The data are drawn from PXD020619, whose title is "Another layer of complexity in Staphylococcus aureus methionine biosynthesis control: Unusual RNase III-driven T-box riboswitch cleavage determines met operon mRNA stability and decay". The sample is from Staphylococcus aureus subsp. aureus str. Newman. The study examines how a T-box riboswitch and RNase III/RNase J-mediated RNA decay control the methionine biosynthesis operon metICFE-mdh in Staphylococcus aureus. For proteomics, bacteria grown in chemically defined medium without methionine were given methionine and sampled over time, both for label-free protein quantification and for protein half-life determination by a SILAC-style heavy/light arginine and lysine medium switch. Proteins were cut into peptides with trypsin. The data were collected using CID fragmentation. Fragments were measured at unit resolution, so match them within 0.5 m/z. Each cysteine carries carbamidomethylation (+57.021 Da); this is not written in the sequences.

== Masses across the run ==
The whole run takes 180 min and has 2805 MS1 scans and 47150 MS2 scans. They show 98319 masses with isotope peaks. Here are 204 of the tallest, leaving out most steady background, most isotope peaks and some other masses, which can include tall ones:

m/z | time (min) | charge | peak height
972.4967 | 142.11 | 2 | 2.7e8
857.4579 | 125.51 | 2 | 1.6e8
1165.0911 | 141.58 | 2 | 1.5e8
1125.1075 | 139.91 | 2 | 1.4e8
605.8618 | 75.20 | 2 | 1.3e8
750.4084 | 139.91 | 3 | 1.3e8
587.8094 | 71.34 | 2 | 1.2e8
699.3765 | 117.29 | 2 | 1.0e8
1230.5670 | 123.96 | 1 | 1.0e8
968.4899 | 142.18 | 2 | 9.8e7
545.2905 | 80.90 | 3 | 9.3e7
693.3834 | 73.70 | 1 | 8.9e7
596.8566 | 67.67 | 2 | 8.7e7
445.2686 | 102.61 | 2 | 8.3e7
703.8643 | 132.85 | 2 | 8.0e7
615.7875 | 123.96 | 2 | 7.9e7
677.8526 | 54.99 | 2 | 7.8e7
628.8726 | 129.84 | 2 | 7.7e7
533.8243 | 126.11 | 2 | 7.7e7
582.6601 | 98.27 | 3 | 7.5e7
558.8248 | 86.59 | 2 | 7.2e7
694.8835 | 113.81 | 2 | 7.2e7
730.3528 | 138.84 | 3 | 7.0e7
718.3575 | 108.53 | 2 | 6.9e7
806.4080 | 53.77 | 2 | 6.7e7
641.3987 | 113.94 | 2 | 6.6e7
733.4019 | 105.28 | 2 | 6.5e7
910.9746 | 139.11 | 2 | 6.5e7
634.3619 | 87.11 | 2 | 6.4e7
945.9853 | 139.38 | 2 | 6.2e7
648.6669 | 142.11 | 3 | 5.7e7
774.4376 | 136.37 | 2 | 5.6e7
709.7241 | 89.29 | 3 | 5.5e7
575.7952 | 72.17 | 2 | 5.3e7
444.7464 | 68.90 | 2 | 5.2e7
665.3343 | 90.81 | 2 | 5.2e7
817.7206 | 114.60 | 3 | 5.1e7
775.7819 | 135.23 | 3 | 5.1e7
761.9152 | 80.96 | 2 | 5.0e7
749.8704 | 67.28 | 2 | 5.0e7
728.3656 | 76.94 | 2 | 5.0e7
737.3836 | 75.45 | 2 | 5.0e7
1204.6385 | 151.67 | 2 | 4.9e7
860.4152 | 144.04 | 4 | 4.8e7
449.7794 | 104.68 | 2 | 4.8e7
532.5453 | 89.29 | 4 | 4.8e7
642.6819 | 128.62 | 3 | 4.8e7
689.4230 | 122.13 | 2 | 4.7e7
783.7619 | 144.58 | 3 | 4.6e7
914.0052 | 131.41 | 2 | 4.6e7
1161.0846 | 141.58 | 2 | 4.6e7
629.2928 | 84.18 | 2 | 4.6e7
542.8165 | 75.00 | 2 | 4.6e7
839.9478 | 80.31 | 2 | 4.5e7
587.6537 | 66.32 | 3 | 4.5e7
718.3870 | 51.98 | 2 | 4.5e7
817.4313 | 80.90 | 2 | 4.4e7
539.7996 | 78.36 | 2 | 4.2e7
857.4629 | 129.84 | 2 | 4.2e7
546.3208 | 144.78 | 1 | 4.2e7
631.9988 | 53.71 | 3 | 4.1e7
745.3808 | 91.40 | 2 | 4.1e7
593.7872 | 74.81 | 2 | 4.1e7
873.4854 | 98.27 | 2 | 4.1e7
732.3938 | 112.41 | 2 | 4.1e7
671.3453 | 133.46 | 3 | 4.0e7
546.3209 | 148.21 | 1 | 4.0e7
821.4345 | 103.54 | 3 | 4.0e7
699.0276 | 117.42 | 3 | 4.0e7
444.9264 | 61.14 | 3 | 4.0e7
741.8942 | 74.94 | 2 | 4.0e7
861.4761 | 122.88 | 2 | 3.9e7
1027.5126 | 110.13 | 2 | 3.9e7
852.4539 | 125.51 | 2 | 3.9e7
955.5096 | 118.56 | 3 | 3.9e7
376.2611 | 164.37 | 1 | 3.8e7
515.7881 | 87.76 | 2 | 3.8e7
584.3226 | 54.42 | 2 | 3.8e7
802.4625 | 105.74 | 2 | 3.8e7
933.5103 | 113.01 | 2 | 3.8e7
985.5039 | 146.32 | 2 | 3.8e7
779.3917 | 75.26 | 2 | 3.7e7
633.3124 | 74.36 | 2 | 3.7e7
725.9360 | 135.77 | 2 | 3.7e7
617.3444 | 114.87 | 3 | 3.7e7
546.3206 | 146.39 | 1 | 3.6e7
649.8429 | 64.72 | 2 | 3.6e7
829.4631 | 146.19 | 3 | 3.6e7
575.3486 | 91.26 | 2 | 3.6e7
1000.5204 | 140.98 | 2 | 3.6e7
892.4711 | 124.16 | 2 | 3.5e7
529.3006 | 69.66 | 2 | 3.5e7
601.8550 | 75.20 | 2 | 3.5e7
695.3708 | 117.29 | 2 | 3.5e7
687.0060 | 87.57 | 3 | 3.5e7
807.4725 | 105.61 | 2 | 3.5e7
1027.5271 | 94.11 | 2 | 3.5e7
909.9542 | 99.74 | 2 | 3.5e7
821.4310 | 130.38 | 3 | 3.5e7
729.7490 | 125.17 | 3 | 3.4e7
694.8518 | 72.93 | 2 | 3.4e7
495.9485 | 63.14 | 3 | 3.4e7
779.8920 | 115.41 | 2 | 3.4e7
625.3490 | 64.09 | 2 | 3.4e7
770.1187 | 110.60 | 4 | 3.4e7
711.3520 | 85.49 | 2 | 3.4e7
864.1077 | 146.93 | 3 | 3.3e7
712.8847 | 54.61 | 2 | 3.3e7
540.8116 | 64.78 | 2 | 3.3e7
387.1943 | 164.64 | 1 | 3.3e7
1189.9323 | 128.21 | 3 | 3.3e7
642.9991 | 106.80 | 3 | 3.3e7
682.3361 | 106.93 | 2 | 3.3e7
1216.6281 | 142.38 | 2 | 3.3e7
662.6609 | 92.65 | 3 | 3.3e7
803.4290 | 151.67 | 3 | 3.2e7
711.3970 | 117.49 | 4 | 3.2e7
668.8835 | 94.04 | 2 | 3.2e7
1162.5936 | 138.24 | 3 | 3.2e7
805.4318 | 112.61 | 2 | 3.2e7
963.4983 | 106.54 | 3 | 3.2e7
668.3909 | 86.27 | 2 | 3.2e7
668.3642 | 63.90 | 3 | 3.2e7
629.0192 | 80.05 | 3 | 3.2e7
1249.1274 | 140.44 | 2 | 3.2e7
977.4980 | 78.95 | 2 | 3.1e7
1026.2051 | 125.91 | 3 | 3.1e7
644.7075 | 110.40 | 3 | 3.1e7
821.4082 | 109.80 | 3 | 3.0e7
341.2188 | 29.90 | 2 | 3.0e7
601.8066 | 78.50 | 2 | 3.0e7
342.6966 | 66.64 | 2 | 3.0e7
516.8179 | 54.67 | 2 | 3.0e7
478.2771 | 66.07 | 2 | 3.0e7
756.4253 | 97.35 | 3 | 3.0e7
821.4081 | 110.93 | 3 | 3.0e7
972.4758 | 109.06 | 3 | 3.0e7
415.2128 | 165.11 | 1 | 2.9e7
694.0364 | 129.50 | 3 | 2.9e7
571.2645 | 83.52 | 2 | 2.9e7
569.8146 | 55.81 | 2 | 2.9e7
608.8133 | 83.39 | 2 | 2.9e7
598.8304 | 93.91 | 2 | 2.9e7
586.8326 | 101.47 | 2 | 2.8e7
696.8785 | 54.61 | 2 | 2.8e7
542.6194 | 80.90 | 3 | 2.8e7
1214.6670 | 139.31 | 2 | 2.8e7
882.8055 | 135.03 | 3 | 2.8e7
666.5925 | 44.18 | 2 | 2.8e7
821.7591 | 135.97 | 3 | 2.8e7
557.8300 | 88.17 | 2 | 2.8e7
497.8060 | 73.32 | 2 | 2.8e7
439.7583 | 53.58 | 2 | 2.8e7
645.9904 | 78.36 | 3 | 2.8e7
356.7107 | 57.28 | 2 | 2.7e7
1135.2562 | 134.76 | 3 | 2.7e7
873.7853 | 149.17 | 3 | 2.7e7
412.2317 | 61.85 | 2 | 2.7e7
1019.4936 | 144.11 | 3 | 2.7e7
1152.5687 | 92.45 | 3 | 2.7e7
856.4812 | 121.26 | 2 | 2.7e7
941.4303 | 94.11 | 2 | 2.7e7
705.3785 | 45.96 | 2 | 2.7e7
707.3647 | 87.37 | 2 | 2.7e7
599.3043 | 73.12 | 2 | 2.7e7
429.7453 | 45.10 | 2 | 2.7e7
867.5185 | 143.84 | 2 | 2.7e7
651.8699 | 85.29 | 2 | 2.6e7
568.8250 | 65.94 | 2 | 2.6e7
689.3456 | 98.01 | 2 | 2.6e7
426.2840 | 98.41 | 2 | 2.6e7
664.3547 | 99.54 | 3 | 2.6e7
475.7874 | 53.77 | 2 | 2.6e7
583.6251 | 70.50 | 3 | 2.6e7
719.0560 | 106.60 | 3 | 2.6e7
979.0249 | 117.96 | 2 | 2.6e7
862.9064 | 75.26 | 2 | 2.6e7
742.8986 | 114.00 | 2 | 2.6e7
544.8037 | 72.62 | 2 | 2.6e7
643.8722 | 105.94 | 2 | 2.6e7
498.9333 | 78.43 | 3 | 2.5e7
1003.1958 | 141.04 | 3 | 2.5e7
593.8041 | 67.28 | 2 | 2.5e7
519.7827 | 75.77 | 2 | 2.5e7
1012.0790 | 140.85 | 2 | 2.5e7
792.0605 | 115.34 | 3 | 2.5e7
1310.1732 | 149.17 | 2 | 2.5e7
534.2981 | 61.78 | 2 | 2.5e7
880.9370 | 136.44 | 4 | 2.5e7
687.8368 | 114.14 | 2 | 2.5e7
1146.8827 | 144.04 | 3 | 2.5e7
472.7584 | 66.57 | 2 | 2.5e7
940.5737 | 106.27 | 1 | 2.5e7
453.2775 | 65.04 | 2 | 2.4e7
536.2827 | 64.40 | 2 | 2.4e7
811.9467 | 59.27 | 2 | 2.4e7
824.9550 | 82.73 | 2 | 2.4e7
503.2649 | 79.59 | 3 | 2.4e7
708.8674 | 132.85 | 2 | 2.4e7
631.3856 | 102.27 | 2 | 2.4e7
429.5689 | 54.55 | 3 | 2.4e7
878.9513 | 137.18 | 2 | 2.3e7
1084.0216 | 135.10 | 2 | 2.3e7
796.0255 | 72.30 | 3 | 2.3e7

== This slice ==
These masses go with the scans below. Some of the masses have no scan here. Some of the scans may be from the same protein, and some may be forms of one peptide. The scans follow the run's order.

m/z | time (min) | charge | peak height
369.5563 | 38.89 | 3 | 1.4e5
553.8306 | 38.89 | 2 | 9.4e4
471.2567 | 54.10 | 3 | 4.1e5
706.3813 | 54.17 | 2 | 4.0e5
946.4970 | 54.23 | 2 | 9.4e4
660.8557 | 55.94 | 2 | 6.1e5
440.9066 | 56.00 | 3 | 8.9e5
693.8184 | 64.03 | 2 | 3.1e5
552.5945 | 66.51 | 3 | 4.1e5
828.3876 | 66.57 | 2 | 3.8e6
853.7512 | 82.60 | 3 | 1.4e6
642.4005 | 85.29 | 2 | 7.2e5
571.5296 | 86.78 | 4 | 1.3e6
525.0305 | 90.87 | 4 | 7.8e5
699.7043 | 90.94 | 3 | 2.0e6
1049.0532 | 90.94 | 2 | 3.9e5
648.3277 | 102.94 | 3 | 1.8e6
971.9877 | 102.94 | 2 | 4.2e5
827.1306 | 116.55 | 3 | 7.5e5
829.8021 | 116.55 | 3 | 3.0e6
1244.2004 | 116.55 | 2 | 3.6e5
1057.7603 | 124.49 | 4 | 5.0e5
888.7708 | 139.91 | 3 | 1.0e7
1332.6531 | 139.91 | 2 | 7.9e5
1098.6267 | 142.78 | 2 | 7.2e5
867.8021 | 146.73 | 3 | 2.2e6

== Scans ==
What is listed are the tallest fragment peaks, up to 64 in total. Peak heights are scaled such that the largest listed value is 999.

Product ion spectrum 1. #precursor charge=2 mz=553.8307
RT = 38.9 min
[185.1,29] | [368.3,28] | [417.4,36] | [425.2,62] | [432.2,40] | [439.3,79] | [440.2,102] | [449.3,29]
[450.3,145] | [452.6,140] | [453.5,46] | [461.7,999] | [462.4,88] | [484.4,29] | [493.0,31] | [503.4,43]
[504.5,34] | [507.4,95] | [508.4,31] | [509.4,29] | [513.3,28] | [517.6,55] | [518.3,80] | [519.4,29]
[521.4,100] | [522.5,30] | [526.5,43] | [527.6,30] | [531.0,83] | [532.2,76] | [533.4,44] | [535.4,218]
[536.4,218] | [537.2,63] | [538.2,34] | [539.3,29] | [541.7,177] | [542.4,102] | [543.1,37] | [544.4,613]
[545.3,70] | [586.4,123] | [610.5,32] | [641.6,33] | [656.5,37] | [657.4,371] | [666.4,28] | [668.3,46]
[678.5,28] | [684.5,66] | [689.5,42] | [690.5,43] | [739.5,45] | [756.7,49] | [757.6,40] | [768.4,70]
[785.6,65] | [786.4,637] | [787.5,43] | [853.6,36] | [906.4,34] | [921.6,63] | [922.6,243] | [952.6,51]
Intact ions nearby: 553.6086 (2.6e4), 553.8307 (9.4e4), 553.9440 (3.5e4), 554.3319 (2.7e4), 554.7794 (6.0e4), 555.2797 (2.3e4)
Labelled peaks:
368.3 → y3
439.3 → y4
586.4 → y5
657.4 → y6
786.4 → y7
922.6 → y8
461.7 → y8++
518.3 → y9++
185.1 → b2
450.3 → b4
521.4 → b5
668.3 → b6
739.5 → b7
853.6 → b8
952.6 → b9
768.4 → y7-H2O
432.2 → b4-H2O
503.4 → b5-H2O
544.4 → precursor-H2O++
522.5 → b5 isotope
787.5 → y7 isotope
Plausible peptides:
1) AIK[Label:13C(6)15N(2)]EAFANVK[Label:13C(6)15N(2)], confident, 99%

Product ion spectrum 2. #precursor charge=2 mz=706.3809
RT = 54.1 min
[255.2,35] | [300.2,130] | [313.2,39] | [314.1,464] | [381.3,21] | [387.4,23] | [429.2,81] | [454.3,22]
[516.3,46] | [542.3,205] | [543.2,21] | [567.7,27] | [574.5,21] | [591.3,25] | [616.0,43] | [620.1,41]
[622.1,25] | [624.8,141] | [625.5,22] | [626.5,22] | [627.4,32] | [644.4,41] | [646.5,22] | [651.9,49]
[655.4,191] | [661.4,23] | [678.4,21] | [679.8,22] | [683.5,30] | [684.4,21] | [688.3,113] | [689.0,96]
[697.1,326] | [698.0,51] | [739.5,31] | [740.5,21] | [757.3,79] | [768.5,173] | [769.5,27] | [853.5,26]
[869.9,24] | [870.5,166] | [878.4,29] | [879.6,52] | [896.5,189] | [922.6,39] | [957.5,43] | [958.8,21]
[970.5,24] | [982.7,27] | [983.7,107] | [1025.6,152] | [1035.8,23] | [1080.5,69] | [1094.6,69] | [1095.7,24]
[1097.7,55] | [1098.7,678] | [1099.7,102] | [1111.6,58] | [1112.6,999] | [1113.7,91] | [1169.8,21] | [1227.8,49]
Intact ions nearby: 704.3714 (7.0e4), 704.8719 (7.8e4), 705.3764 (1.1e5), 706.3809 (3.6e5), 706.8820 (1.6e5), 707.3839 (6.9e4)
Labelled peaks:
314.1 → y2
429.2 → y3
542.3 → y4
655.4 → y5
768.5 → y6
896.5 → y7
1025.6 → y8
1112.6 → y9
624.8 → y10++
300.2 → b2
516.3 → b4
644.4 → b5
757.3 → b6
870.5 → b7
983.7 → b8
1098.7 → b9
1227.8 → b10
878.4 → y7-H2O
879.6 → y7-NH3
1094.6 → y9-H2O
627.4 → b5-NH3
739.5 → b6-H2O
853.5 → b7-NH3
1080.5 → b9-H2O
697.1 → precursor-H2O++
543.2 → y4 isotope
769.5 → y6 isotope
1099.7 → b9 isotope
1113.7 → y9 isotope
Plausible peptides:
1) YK[Label:13C(6)15N(2)]SEQLILDER[Label:13C(6)15N(4)], confident, 99%

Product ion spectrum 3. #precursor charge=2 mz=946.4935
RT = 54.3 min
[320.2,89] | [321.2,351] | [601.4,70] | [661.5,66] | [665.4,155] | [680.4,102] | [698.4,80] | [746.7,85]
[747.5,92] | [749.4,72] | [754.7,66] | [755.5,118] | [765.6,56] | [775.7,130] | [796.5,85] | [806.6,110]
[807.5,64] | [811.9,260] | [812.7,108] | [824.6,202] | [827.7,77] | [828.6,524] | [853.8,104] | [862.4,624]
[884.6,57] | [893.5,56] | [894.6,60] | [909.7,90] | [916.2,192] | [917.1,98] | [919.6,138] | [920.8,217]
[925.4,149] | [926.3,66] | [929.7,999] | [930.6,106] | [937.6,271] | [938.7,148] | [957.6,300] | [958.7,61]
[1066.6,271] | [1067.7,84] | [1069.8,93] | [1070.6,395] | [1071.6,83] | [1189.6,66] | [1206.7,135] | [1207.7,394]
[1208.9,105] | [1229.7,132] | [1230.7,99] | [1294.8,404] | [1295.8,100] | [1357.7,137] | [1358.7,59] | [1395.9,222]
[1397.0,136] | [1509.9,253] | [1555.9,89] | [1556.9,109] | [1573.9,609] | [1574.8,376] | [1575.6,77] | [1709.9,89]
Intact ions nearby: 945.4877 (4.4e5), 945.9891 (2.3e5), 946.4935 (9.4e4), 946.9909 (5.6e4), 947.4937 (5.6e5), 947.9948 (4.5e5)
Labelled peaks:
775.7 → y6
1555.9 → y12
320.2 → b3-NH3
937.6 → precursor-H2O++
Plausible peptides:
1) AQHYPLDEYLNK[Label:13C(6)15N(2)]QVR[Label:13C(6)15N(4)], possible, 55%
2) none of these, possible, 45%

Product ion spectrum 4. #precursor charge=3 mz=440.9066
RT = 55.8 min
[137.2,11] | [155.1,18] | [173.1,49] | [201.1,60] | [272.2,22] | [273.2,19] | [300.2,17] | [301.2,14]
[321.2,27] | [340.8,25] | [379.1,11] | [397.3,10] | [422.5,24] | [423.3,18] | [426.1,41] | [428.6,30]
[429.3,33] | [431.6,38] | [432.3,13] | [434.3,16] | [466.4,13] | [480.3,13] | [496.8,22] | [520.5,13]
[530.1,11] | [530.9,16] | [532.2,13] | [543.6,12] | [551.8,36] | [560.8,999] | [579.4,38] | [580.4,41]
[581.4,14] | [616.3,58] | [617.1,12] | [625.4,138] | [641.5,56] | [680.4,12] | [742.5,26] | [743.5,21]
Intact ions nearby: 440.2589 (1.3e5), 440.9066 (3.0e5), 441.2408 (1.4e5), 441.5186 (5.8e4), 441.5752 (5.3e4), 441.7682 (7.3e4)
Labelled peaks:
641.5 → y5
321.2 → y5++
742.5 → y6
428.6 → y7++
496.8 → y8++
560.8 → y10++
625.4 → y11++
201.1 → b2
579.4 → b6
680.4 → b7
340.8 → b7++
173.1 → a2
Plausible peptides:
1) AEGAHITPFIEK[Label:13C(6)15N(2)], confident, 99%

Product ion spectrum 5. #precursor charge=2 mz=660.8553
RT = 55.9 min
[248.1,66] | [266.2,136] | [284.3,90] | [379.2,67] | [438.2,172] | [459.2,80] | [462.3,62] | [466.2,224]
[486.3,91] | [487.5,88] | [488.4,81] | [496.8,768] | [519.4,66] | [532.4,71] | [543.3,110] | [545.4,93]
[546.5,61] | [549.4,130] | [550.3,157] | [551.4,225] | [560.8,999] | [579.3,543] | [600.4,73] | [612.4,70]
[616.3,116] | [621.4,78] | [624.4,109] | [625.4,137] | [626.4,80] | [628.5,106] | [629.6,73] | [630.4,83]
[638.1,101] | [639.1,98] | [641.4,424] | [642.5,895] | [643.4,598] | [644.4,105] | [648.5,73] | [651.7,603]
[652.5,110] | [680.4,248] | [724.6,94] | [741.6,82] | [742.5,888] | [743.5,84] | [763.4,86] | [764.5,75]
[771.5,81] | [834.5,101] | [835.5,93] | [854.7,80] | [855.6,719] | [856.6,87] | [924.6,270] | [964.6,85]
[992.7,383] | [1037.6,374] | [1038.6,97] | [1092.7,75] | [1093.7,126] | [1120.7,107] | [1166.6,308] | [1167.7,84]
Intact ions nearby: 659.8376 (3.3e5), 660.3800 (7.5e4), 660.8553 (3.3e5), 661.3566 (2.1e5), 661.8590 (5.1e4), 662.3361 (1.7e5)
The same neutral mass as scan 4, at another charge and at about the same time. Shared peaks include scan 4's b6, b7, y5, y6, y8++, y10++ and y11++.
Labelled peaks:
284.3 → y2
641.4 → y5
742.5 → y6
855.6 → y7
992.7 → y8
496.8 → y8++
532.4 → y9++
1120.7 → y10
560.8 → y10++
625.4 → y11++
466.2 → b5
579.3 → b6
680.4 → b7
924.6 → b9
1037.6 → b10
519.4 → b10++
1166.6 → b11
266.2 → y2-H2O
379.2 → y3-H2O
624.4 → y5-NH3
438.2 → a5
551.4 → a6
651.7 → precursor-H2O++
743.5 → y6 isotope
856.6 → y7 isotope
1038.6 → b10 isotope
1167.7 → b11 isotope
Plausible peptides:
1) AEGAHITPFIEK[Label:13C(6)15N(2)], confident, 99%

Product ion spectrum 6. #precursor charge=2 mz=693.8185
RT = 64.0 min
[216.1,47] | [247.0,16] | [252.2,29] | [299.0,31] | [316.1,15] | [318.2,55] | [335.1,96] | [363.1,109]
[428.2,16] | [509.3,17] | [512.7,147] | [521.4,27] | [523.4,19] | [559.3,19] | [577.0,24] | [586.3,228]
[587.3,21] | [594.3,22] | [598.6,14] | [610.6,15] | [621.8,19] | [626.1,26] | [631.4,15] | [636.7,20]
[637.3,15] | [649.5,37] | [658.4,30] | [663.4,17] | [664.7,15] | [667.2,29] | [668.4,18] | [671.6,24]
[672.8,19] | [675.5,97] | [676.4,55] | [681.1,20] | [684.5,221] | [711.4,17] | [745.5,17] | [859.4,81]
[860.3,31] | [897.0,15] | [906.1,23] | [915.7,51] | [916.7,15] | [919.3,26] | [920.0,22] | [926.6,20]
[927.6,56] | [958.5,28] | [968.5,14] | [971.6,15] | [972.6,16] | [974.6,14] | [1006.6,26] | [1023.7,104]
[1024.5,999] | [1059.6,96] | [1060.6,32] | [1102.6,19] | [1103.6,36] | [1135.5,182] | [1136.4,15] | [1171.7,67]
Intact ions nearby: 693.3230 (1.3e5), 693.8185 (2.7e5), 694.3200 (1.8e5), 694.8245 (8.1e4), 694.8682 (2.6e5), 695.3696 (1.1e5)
Labelled peaks:
318.2 → y2
927.6 → y7
1024.5 → y8
512.7 → y8++
1171.7 → y9
586.3 → y9++
216.1 → b3
363.1 → b4
1006.6 → y8-H2O
658.4 → b7-H2O
335.1 → a4
684.5 → precursor-H2O++
Plausible peptides:
1) SGAFPSEEYTYK[Label:13C(6)15N(2)], confident, 99%

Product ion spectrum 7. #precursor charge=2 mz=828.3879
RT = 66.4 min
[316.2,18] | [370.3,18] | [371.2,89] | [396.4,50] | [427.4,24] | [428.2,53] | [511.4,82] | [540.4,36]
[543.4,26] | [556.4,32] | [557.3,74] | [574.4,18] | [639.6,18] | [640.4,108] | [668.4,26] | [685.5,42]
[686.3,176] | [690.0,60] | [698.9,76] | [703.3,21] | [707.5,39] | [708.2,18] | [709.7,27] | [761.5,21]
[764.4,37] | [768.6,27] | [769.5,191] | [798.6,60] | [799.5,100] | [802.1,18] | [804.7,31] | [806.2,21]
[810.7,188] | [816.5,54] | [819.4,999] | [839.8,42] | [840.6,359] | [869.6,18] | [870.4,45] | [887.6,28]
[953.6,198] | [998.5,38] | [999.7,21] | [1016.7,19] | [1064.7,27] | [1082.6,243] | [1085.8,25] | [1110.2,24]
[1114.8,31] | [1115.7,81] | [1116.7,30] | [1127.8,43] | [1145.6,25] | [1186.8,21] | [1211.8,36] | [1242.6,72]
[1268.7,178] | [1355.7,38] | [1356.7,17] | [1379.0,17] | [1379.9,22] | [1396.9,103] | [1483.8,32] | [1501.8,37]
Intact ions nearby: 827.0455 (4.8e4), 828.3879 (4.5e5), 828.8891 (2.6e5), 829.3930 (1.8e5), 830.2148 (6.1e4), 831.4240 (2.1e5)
Labelled peaks:
396.4 → y3
511.4 → y4
640.4 → y5
769.5 → y6
840.6 → y7
953.6 → y8
1082.6 → y9
1211.8 → y10
1268.7 → y11
1396.9 → y12
698.9 → y12++
764.4 → y13++
574.4 → b5
703.3 → b6
816.5 → b7
887.6 → b8
1145.6 → b10
1501.8 → b13
1064.7 → y9-H2O
370.3 → b3-H2O
371.2 → b3-NH3
427.4 → b4-H2O
428.2 → b4-NH3
556.4 → b5-H2O
557.3 → b5-NH3
685.5 → b6-H2O
686.3 → b6-NH3
798.6 → b7-H2O
799.5 → b7-NH3
869.6 → b8-H2O
870.4 → b8-NH3
998.5 → b9-H2O
1242.6 → b11-H2O
1355.7 → b12-H2O
1483.8 → b13-H2O
819.4 → precursor-H2O++
999.7 → b9-H2O isotope
Plausible peptides:
1) QMQGEEIAEEDLQK[Label:13C(6)15N(2)], confident, 99%

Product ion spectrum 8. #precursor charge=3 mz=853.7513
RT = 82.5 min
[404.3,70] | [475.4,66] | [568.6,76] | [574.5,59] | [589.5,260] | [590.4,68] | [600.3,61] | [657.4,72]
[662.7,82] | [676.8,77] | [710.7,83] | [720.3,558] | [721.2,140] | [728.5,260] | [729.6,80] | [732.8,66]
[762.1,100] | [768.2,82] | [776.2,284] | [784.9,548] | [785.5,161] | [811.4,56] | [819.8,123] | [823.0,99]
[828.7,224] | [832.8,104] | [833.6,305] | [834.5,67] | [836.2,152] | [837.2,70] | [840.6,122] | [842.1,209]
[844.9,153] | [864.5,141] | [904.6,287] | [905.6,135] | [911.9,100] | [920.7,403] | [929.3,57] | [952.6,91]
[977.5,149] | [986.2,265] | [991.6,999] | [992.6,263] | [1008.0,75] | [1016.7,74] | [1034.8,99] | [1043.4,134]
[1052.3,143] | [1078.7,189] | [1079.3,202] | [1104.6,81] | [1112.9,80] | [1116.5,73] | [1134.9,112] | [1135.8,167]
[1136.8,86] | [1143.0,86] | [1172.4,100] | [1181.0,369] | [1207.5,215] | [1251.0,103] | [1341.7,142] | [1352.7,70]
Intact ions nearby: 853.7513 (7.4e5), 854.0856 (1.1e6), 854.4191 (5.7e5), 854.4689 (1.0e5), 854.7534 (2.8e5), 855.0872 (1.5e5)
Labelled peaks:
404.3 → y3
475.4 → y4
589.5 → y5
720.3 → y6
833.6 → y7
904.6 → y8
991.6 → y9
1104.6 → y10
1016.7 → y18++
1052.3 → y19++
1116.5 → y20++
1181.0 → y21++
840.6 → b8
1341.7 → b12
728.5 → b13++
784.9 → b14++
828.7 → b15++
920.7 → b17++
986.2 → b18++
1078.7 → b20++
1143.0 → b21++
1207.5 → b22++
952.6 → y17++ or b9-NH3
1043.4 → b19++ or y19-H2O++
590.4 → y5 isotope
721.2 → y6 isotope
834.5 → y7 isotope
905.6 → y8 isotope
992.6 → y9 isotope
Plausible peptides:
1) AQEQAQAIEKDENISALMNAEQK, confident, 99%

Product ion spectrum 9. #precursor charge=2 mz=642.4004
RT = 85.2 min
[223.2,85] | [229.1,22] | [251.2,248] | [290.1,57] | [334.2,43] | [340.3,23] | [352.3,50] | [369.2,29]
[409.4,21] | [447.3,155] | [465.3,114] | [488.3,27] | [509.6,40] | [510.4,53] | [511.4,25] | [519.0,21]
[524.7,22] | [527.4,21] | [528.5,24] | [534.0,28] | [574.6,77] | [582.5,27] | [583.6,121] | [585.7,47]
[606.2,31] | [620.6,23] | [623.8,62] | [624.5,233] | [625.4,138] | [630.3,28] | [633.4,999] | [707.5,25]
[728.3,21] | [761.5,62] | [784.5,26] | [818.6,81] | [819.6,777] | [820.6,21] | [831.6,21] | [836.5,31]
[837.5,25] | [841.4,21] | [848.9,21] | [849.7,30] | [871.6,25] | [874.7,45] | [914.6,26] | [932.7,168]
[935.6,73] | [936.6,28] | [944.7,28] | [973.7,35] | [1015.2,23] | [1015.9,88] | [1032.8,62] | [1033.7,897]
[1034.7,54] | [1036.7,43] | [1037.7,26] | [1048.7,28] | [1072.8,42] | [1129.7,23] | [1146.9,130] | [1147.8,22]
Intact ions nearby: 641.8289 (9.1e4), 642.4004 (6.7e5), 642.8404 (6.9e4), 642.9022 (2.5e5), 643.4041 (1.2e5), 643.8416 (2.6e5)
Labelled peaks:
340.3 → y4
510.4 → y6
819.6 → y9
932.7 → y10
1033.7 → y11
1146.9 → y12
251.2 → b2
352.3 → b3
465.3 → b4
831.6 → b8
944.7 → b9
1072.8 → b11
1129.7 → b12
334.2 → b3-H2O
447.3 → b4-H2O
223.2 → a2
973.7 → a10
633.4 → precursor-H2O++
820.6 → y9 isotope
1034.7 → y11 isotope
1147.8 → y12 isotope
Plausible peptides:
1) HLTIPVIGIGAGK[Label:13C(6)15N(2)], confident, 99%

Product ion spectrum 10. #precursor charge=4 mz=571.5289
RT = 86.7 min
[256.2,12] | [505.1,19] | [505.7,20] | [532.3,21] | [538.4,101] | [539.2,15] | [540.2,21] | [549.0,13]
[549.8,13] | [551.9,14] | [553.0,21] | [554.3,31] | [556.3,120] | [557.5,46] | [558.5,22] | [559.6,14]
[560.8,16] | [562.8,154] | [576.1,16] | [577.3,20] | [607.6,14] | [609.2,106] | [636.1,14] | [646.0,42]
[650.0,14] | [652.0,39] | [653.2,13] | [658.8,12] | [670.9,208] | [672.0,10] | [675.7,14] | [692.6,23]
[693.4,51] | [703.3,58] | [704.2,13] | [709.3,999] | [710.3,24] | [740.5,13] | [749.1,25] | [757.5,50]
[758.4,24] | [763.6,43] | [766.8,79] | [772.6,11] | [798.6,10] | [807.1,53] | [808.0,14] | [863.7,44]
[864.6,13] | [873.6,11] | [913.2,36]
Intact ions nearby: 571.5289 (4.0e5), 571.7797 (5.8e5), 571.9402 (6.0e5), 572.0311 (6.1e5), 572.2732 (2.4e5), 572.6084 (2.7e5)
Labelled peaks:
757.5 → y12++
807.1 → y13++
538.4 → y13+++
863.7 → y14++
913.2 → y15++
609.2 → y15+++
670.9 → y17+++
709.3 → y18+++
540.2 → b6-H2O
Plausible peptides:
1) GTDGQVLVYHDMLNYGVEHK[Label:13C(6)15N(2)], confident, 99%

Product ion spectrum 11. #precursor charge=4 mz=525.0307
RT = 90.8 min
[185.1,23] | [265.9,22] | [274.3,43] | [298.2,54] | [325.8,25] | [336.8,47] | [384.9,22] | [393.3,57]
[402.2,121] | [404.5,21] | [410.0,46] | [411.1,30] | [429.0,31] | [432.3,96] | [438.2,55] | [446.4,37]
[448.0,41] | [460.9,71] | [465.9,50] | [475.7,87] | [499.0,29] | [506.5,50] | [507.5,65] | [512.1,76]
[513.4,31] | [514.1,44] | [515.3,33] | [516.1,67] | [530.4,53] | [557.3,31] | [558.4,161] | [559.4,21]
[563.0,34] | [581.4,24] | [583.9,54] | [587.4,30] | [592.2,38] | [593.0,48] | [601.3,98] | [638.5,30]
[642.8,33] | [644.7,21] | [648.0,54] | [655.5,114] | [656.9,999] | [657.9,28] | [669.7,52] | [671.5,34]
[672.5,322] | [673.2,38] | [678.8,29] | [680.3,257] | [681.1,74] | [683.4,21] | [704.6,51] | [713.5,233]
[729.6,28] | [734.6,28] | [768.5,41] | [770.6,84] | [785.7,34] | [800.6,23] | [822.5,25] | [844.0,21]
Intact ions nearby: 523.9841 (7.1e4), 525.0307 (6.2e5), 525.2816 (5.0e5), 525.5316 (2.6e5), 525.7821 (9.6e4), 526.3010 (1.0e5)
Labelled peaks:
558.4 → y4
672.5 → y5
655.5 → y10++
656.9 → b10++
713.5 → b11++
770.6 → b12++
559.4 → y4 isotope
Plausible peptides:
1) K[Label:13C(6)15N(2)]LFDEFR[Label:13C(6)15N(4)]ETQINFQQK[Label:13C(6)15N(2)], confident, 99%

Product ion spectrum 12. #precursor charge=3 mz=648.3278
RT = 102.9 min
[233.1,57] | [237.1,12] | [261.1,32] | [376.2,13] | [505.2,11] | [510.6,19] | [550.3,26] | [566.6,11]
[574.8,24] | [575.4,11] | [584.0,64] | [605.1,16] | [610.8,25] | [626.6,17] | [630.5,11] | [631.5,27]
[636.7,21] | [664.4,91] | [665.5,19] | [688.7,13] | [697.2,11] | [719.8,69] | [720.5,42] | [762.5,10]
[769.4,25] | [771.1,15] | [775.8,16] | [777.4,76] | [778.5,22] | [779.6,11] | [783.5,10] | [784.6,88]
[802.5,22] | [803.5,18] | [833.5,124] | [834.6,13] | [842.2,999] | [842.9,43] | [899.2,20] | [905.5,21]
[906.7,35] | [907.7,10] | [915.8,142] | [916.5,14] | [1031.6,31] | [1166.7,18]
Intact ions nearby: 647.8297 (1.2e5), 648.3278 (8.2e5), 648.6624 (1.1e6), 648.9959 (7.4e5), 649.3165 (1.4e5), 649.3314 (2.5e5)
Labelled peaks:
550.3 → y4
664.4 → y5
777.4 → y6
905.5 → y7
719.8 → y11++
784.6 → y12++
842.2 → y13++
915.8 → y14++
610.8 → y14+++
261.1 → b2
584.0 → b9++
574.8 → b9-H2O++
631.5 → b10-H2O++
233.1 → a2
665.5 → y5 isotope
778.5 → y6 isotope
Plausible peptides:
1) LFDEFRETQINFQQK, confident, 99%

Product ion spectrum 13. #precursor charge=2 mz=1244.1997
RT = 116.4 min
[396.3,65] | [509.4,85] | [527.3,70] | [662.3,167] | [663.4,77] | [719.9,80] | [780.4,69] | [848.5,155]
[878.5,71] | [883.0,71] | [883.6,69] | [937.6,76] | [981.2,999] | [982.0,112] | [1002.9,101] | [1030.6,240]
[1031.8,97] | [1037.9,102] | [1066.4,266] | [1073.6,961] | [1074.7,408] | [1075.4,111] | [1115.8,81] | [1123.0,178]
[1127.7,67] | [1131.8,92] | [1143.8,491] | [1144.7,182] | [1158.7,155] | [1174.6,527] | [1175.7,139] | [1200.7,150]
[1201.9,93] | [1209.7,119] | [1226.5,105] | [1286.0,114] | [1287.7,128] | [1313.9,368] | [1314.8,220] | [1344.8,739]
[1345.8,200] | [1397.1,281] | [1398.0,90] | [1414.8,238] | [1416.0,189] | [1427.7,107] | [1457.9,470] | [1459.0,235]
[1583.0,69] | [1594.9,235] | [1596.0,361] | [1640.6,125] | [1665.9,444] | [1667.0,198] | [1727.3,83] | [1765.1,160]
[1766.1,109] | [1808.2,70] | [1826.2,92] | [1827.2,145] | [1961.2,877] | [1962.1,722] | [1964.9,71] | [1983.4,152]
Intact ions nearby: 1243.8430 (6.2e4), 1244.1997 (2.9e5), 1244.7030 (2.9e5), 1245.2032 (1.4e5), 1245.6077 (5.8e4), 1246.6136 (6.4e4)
Labelled peaks:
662.3 → y6
848.5 → y8
1073.6 → y10
1174.6 → y11
1287.7 → y12
1344.8 → y13
1457.9 → y14
1594.9 → y15
1665.9 → y16
1765.1 → y17
883.0 → y17++
1961.2 → y19
981.2 → y19++
1037.9 → y20++
1066.4 → y21++
1123.0 → y22++
527.3 → b6
1030.6 → b11
1143.8 → b12
1200.7 → b13
1313.9 → b14
1414.8 → b15
1727.3 → b18
1826.2 → b19
396.3 → b5-H2O
509.4 → b6-H2O
1397.1 → b15-H2O
1808.2 → b19-H2O
1964.9 → b21-NH3
1115.8 → a12
663.4 → y6 isotope
1031.8 → b11 isotope
1074.7 → y10 isotope
1144.7 → b12 isotope
1175.7 → y11 isotope
1201.9 → b13 isotope
1314.8 → b14 isotope
1345.8 → y13 isotope
1398.0 → b15-H2O isotope
1416.0 → b15 isotope
1459.0 → y14 isotope
1667.0 → y16 isotope
1766.1 → y17 isotope
1962.1 → y19 isotope
Plausible peptides:
1) ATAIGIPVVAHLGLTPQSVGVMGYK[Label:13C(6)15N(2)], confident, 99%

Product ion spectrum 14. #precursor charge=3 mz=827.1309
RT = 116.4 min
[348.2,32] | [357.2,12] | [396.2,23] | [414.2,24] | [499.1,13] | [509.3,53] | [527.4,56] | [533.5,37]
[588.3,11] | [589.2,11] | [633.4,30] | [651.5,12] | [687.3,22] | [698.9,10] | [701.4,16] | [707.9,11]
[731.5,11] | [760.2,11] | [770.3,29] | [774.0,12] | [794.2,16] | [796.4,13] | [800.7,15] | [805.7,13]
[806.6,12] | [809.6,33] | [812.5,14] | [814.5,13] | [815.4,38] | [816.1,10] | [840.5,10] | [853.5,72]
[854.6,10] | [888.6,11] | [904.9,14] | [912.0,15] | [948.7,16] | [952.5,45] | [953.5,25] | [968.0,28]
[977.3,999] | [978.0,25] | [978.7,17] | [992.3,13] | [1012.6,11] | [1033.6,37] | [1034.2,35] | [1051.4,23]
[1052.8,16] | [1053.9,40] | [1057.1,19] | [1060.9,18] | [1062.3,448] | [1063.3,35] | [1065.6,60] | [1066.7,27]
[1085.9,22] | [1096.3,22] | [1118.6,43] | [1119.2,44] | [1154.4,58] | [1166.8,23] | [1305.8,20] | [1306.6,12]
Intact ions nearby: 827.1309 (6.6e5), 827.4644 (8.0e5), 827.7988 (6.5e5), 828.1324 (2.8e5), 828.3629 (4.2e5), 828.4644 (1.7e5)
Compared with scan 13, this peptide measures about 8.01 Da lighter. The peaks in common include that scan's b6. Moved by the same mass, divided by the ion's charge: that scan's y10 to 1065.6, y19++ to 977.3, y20++ to 1033.6, y21++ to 1062.3, y22++ to 1118.6.
Labelled peaks:
1065.6 → y10
533.5 → y10++
977.3 → y19++
1033.6 → y20++
1062.3 → y21++
1118.6 → y22++
1154.4 → y23++
414.2 → b5
527.4 → b6
1085.9 → b23++
396.2 → b5-H2O
509.3 → b6-H2O
1066.7 → y10 isotope
Plausible peptides:
1) ATAIGIPVVAHLGLTPQSVGVMGYK, confident, 99%

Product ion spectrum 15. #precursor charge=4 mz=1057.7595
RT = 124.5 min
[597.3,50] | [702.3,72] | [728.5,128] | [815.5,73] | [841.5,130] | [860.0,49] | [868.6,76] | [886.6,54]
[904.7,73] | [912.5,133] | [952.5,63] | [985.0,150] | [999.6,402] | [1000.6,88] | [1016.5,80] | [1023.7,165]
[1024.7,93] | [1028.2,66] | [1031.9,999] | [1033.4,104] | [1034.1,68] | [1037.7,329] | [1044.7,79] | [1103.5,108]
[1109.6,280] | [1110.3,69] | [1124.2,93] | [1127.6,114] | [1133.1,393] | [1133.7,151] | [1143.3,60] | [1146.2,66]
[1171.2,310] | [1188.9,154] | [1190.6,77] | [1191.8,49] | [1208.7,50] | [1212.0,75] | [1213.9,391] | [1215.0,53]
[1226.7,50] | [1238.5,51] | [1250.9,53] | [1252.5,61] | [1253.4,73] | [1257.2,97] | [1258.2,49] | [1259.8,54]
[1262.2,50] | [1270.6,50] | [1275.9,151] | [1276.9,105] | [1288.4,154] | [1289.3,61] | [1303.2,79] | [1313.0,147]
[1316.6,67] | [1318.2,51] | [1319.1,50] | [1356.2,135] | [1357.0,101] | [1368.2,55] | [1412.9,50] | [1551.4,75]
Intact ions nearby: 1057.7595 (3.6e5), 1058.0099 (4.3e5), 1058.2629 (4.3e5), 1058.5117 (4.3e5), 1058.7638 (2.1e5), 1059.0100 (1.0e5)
Labelled peaks:
597.3 → y5
728.5 → y6
841.5 → y7
912.5 → y8
999.6 → y9
1226.7 → y11
868.6 → y15++
1124.2 → y20++
1188.9 → y21++
1288.4 → y23++
1356.2 → y24++
985.0 → y26+++
1109.6 → y29+++
1133.1 → y30+++
1213.9 → y32+++
1275.9 → y34+++
1190.6 → b21++
1208.7 → y11-H2O
702.3 → b6-NH3
815.5 → b7-NH3
1146.2 → b20-H2O++
1000.6 → y9 isotope
Plausible peptides:
1) QM[Oxidation]QGEEIAEEDLQK[Label:13C(6)15N(2)]AQEQAQAIEK[Label:13C(6)15N(2)]DENISALMNAEQK[Label:13C(6)15N(2)], confident, 99%

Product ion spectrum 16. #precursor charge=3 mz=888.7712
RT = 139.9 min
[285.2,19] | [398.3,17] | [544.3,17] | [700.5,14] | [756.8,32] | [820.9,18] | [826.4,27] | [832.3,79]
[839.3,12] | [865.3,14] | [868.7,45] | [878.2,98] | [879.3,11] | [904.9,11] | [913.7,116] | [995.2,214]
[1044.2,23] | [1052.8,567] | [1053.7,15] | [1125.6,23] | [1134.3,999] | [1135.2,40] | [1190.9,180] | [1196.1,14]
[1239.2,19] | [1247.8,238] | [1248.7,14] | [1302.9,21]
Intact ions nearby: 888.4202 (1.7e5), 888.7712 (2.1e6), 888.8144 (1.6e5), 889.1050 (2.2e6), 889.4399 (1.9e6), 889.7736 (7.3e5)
Labelled peaks:
756.8 → y12++
878.2 → y14++
913.7 → y15++
995.2 → y16++
1052.8 → y17++
1134.3 → y18++
1190.9 → y19++
1247.8 → y20++
832.3 → y20+++
285.2 → b3
Plausible peptides:
1) AVNLYDYANQLEQALR[Label:13C(6)15N(4)]ESEEYK[Label:13C(6)15N(2)], probable, 90%

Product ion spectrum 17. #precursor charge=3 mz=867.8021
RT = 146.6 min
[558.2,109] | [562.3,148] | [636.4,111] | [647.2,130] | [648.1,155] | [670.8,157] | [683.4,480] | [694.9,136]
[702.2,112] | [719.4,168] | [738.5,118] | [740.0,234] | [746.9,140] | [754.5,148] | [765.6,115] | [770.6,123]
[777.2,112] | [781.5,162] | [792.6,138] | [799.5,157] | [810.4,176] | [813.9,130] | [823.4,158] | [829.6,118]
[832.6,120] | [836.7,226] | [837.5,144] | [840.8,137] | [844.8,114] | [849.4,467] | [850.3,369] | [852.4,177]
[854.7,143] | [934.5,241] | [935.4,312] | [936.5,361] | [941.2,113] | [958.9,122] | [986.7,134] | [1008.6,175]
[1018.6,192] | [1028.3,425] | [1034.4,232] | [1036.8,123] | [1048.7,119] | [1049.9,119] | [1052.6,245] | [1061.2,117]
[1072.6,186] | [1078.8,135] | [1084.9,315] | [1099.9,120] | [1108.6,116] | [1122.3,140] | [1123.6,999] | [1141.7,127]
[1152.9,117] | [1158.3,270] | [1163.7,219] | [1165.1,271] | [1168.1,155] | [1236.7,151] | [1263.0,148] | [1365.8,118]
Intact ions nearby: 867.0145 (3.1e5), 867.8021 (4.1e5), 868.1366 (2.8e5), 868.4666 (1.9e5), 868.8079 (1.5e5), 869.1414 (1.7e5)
Labelled peaks:
1123.6 → y10
1236.7 → y11
1052.6 → b11
648.1 → b13++
1365.8 → b14
683.4 → b14++
740.0 → b15++
823.4 → b9-NH3
936.5 → b10-NH3
Plausible peptides:
1) NVEQAGAVALVLEAIPNDLAEEISK[Label:13C(6)15N(2)], possible, 60%
2) none of these, possible, 40%

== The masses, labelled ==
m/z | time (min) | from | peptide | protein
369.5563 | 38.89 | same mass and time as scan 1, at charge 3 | AIK[Label:13C(6)15N(2)]EAFANVK[Label:13C(6)15N(2)] | NWMN_1737
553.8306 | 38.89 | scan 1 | AIK[Label:13C(6)15N(2)]EAFANVK[Label:13C(6)15N(2)] | NWMN_1737
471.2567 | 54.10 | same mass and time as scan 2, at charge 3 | YK[Label:13C(6)15N(2)]SEQLILDER[Label:13C(6)15N(4)] | Small heat shock protein (A0A2X3WAT2)
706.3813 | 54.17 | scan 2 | YK[Label:13C(6)15N(2)]SEQLILDER[Label:13C(6)15N(4)] | Small heat shock protein (A0A2X3WAT2)
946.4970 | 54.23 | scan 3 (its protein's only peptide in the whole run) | AQHYPLDEYLNK[Label:13C(6)15N(2)]QVR[Label:13C(6)15N(4)] (uncertain) | YlaI family protein (A0A850FWP0), if the peptide is right (rests on one peptide)
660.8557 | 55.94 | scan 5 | AEGAHITPFIEK[Label:13C(6)15N(2)] | panB
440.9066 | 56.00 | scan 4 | AEGAHITPFIEK[Label:13C(6)15N(2)] | panB
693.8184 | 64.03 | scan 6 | SGAFPSEEYTYK[Label:13C(6)15N(2)] | panB
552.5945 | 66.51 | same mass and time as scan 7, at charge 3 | QMQGEEIAEEDLQK[Label:13C(6)15N(2)] | NWMN_1737
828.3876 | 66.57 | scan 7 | QMQGEEIAEEDLQK[Label:13C(6)15N(2)] | NWMN_1737
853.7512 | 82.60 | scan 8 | AQEQAQAIEKDENISALMNAEQK | NWMN_1737
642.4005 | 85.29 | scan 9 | HLTIPVIGIGAGK[Label:13C(6)15N(2)] | panB
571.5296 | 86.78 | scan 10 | GTDGQVLVYHDMLNYGVEHK[Label:13C(6)15N(2)] | panB
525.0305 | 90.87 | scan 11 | K[Label:13C(6)15N(2)]LFDEFR[Label:13C(6)15N(4)]ETQINFQQK[Label:13C(6)15N(2)] | NWMN_1737
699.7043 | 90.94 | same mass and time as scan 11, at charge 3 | K[Label:13C(6)15N(2)]LFDEFR[Label:13C(6)15N(4)]ETQINFQQK[Label:13C(6)15N(2)] | NWMN_1737
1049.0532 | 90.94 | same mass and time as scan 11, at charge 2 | K[Label:13C(6)15N(2)]LFDEFR[Label:13C(6)15N(4)]ETQINFQQK[Label:13C(6)15N(2)] | NWMN_1737
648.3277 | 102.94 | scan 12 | LFDEFRETQINFQQK | NWMN_1737
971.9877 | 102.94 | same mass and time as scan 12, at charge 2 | LFDEFRETQINFQQK | NWMN_1737
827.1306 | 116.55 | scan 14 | ATAIGIPVVAHLGLTPQSVGVMGYK | panB
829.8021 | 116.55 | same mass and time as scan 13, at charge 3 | ATAIGIPVVAHLGLTPQSVGVMGYK[Label:13C(6)15N(2)] | panB
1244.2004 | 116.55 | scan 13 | ATAIGIPVVAHLGLTPQSVGVMGYK[Label:13C(6)15N(2)] | panB
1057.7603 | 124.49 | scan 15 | QM[Oxidation]QGEEIAEEDLQK[Label:13C(6)15N(2)]AQEQAQAIEK[Label:13C(6)15N(2)]DENISALMNAEQK[Label:13C(6)15N(2)] | NWMN_1737
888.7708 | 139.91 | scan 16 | AVNLYDYANQLEQALR[Label:13C(6)15N(4)]ESEEYK[Label:13C(6)15N(2)] | NWMN_1737
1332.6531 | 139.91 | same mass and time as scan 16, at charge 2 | AVNLYDYANQLEQALR[Label:13C(6)15N(4)]ESEEYK[Label:13C(6)15N(2)] | NWMN_1737
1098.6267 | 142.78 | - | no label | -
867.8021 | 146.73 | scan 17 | NVEQAGAVALVLEAIPNDLAEEISK[Label:13C(6)15N(2)] (uncertain) | panB, if the peptide is right

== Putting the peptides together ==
- Scans 1, 7, 8, 11, 12, 15 and 16: 7 peptides of UPF0342 protein NWMN_1737 (NWMN_1737, A6QI27). These scans cover residues 2-33 and 40-92 of its 114 residues.
- Scans 4, 5, 6, 9, 10, 13 and 14: 5 peptides of 3-methyl-2-oxobutanoate hydroxymethyltransferase (panB, A6QK86). These scans cover residues 113-149, 192-224 and 250-261 of its 272 residues. Scan 17 may belong here too.